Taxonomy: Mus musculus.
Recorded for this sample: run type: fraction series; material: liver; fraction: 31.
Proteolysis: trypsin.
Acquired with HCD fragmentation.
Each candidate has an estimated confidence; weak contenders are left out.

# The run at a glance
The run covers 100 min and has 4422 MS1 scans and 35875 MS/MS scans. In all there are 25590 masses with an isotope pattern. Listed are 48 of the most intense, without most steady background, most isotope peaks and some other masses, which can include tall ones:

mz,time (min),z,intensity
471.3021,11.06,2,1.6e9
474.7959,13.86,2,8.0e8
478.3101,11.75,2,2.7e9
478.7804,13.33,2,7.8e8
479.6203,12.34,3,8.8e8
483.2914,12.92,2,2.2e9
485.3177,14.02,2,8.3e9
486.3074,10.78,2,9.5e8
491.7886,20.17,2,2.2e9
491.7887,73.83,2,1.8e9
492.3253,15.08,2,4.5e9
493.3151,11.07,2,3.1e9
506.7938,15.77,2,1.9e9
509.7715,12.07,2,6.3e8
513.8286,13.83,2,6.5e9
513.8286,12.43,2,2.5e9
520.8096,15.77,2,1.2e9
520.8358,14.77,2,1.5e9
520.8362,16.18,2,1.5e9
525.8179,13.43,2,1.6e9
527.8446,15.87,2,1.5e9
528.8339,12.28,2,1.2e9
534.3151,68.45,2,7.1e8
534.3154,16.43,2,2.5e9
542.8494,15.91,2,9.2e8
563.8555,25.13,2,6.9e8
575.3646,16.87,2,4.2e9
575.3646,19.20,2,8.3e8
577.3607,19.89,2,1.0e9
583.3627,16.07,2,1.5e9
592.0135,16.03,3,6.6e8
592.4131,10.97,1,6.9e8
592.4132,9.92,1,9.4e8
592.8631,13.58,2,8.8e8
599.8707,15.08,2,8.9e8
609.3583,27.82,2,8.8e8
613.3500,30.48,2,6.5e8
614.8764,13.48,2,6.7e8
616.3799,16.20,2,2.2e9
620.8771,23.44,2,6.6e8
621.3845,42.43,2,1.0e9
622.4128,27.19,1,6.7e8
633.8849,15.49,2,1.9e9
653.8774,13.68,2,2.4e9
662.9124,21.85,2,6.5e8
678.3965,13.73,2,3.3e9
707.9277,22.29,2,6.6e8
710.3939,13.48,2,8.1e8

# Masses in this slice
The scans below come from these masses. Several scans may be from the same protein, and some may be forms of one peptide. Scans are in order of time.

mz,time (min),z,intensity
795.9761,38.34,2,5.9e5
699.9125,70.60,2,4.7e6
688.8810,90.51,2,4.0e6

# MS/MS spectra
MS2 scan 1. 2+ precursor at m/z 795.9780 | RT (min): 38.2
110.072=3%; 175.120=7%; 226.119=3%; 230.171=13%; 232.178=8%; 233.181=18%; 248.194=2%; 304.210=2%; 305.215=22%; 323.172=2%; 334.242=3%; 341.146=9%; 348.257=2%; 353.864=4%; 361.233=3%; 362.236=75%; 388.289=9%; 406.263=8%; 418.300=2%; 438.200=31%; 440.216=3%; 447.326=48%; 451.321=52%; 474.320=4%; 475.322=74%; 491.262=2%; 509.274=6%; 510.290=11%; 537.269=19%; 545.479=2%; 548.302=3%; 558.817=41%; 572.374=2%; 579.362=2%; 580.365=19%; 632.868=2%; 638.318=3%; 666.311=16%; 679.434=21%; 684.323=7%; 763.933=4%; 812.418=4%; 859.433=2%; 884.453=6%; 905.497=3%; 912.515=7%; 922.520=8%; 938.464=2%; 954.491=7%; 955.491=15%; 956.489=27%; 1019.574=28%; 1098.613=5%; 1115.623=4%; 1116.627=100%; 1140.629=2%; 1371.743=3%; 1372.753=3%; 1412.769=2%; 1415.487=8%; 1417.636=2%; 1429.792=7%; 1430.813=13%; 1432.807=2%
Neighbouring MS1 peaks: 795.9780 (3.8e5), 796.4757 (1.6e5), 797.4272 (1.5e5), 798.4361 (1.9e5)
Candidate: (tmtpro)-GIPPQDVEK(tmtpro)
Reliability: 99%
Source protein: ABC-type organic anion transporter ABCA8B (Abca8b, Q8K440)
Fragment assignments: [(226.12, "internal PQ"), (305.22, "tag ion"), (323.17, "internal PPQ"), (334.24, "a1"), (341.15, "internal PQD"), (362.24, "b1"), (438.20, "internal PPQD"), (440.22, "internal PQDV"), (447.33, "a2"), (451.32, "y1"), (475.32, "b2"), (510.29, "y6^2"), (537.27, "internal PPQDV"), (558.82, "y7^2"), (572.37, "b3"), (580.37, "y2"), (666.31, "internal PPQDVE"), (679.43, "y3"), (905.50, "y5-NH3"), (912.52, "b6"), (922.52, "y5"), (1019.57, "y6"), (1098.61, "y7-H2O"), (1116.63, "y7"), (1140.63, "b8")]

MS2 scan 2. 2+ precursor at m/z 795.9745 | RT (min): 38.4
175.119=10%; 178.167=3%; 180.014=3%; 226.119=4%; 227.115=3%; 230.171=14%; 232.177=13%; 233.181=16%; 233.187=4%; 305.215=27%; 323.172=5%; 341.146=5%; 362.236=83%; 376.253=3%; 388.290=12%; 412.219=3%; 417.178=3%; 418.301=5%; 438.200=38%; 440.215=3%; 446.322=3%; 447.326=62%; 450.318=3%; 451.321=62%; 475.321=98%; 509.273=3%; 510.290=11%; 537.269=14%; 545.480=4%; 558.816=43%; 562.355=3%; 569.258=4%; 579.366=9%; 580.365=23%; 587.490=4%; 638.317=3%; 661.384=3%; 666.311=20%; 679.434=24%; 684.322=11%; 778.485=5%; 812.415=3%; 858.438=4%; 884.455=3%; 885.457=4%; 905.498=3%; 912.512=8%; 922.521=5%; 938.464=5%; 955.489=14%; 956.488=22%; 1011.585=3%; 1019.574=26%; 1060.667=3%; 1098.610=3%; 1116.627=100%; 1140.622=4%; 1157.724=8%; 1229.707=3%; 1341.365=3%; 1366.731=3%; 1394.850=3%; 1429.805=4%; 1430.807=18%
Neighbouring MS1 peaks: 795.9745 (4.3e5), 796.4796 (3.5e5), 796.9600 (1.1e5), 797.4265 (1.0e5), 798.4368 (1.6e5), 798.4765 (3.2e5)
Same precursor as scan 1 and at about the same time. The peaks in common include that scan's y1, y2, y3, y5, y6, y6^2, y7 and y7^2.
Candidate: (tmtpro)-GIPPQDVEK(tmtpro)
Reliability: 99%
Source protein: ABC-type organic anion transporter ABCA8B (Abca8b, Q8K440)
Fragment assignments: [(226.12, "internal PQ"), (305.22, "tag ion"), (323.17, "internal PPQ"), (341.15, "internal PQD"), (362.24, "b1"), (438.20, "internal PPQD"), (440.22, "internal PQDV"), (447.33, "a2"), (451.32, "y1"), (475.32, "b2"), (510.29, "y6^2"), (537.27, "internal PPQDV"), (558.82, "y7^2"), (562.36, "y2-H2O"), (569.26, "internal PQDVE"), (580.37, "y2"), (666.31, "internal PPQDVE"), (679.43, "y3"), (905.50, "y5-NH3"), (912.51, "b6"), (922.52, "y5"), (1011.59, "b7"), (1019.57, "y6"), (1098.61, "y7-H2O"), (1116.63, "y7"), (1140.62, "b8"), (1229.71, "y8")]

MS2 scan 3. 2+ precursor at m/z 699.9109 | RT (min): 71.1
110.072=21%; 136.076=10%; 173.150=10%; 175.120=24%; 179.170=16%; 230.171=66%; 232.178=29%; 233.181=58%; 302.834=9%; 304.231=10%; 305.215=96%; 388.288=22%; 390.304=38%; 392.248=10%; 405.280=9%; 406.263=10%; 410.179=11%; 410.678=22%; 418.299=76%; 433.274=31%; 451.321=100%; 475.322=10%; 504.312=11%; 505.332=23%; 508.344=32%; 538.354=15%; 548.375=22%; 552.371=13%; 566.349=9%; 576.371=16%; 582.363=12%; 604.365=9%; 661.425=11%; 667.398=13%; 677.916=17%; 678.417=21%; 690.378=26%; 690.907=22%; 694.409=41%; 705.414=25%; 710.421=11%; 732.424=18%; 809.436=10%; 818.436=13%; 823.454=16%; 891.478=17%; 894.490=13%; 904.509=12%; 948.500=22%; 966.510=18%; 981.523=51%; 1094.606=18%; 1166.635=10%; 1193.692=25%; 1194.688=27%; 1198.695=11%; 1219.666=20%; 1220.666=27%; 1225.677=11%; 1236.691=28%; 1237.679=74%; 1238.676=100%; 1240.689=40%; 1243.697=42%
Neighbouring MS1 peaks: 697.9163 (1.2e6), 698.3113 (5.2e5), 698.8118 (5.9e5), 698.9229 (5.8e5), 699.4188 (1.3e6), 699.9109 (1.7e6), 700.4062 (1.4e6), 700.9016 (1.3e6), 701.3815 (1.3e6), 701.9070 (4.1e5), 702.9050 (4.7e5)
Candidate: (tmtpro)-LSAEGEGK(tmtpro)
Reliability: 99%
Source protein: ABC-type organic anion transporter ABCA8B (Abca8b, Q8K440)
Fragment assignments: [(305.22, "tag ion"), (390.30, "a1"), (418.30, "b1"), (451.32, "y1"), (505.33, "b2"), (508.34, "y2"), (548.38, "a3"), (576.37, "b3"), (690.91, "parent-H2O^2"), (694.41, "y4"), (705.41, "b4"), (823.45, "y5"), (891.48, "b6"), (894.49, "y6"), (948.50, "b7"), (981.52, "y7")]

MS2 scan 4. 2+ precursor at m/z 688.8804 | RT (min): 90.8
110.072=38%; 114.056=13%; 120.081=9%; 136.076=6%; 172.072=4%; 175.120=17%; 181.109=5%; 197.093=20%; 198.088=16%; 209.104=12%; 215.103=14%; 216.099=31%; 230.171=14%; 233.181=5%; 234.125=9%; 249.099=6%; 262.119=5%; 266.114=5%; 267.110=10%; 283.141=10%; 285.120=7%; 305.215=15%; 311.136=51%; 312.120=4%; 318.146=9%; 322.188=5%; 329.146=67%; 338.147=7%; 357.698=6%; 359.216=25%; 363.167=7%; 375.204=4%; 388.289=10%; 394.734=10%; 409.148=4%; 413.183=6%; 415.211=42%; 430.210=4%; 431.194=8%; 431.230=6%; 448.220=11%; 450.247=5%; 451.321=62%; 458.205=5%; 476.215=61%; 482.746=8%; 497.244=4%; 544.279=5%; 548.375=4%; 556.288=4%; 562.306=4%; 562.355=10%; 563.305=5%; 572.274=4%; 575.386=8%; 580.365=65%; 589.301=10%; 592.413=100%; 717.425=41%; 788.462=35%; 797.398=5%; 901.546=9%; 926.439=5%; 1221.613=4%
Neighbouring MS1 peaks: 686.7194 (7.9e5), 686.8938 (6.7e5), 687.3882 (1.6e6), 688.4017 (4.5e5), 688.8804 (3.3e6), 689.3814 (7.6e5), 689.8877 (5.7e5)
Candidate: (ac)-ATNFLAHEK(tmtpro)
Reliability: 99%
Source protein: Elongation factor 1-delta (Eef1d, P57776)
Fragment assignments: [(110.07, "H immonium"), (114.06, "b1"), (120.08, "F immonium"), (181.11, "internal AH-CO"), (197.09, "b2-H2O"), (198.09, "internal TN-H2O"), (209.10, "internal AH"), (215.10, "b2"), (216.10, "internal TN"), (234.13, "internal NF-CO"), (249.10, "internal HE-H2O"), (262.12, "internal NF"), (267.11, "internal HE"), (305.22, "tag ion"), (311.14, "b3-H2O"), (312.12, "b3-NH3"), (322.19, "internal LAH"), (329.15, "b3"), (338.15, "internal AHE"), (363.17, "internal TNF"), (375.20, "internal NFL"), (394.73, "y4^2"), (448.22, "a4"), (451.32, "y1"), (458.21, "b4-H2O"), (476.22, "b4"), (562.36, "y2-H2O"), (572.27, "b5-NH3"), (580.37, "y2"), (589.30, "b5"), (717.43, "y3"), (788.46, "y4"), (797.40, "b7"), (901.55, "y5"), (926.44, "b8")]

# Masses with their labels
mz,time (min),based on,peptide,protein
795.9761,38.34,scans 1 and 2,(tmtpro)-GIPPQDVEK(tmtpro),Abca8b
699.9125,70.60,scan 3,(tmtpro)-LSAEGEGK(tmtpro),Abca8b
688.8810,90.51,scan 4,(ac)-ATNFLAHEK(tmtpro),Eef1d

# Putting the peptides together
- Scans 1, 2 and 3: 2 peptides of ABC-type organic anion transporter ABCA8B (Abca8b, Q8K440). These scans cover residues 586-594 and 737-744 of its 1620 residues.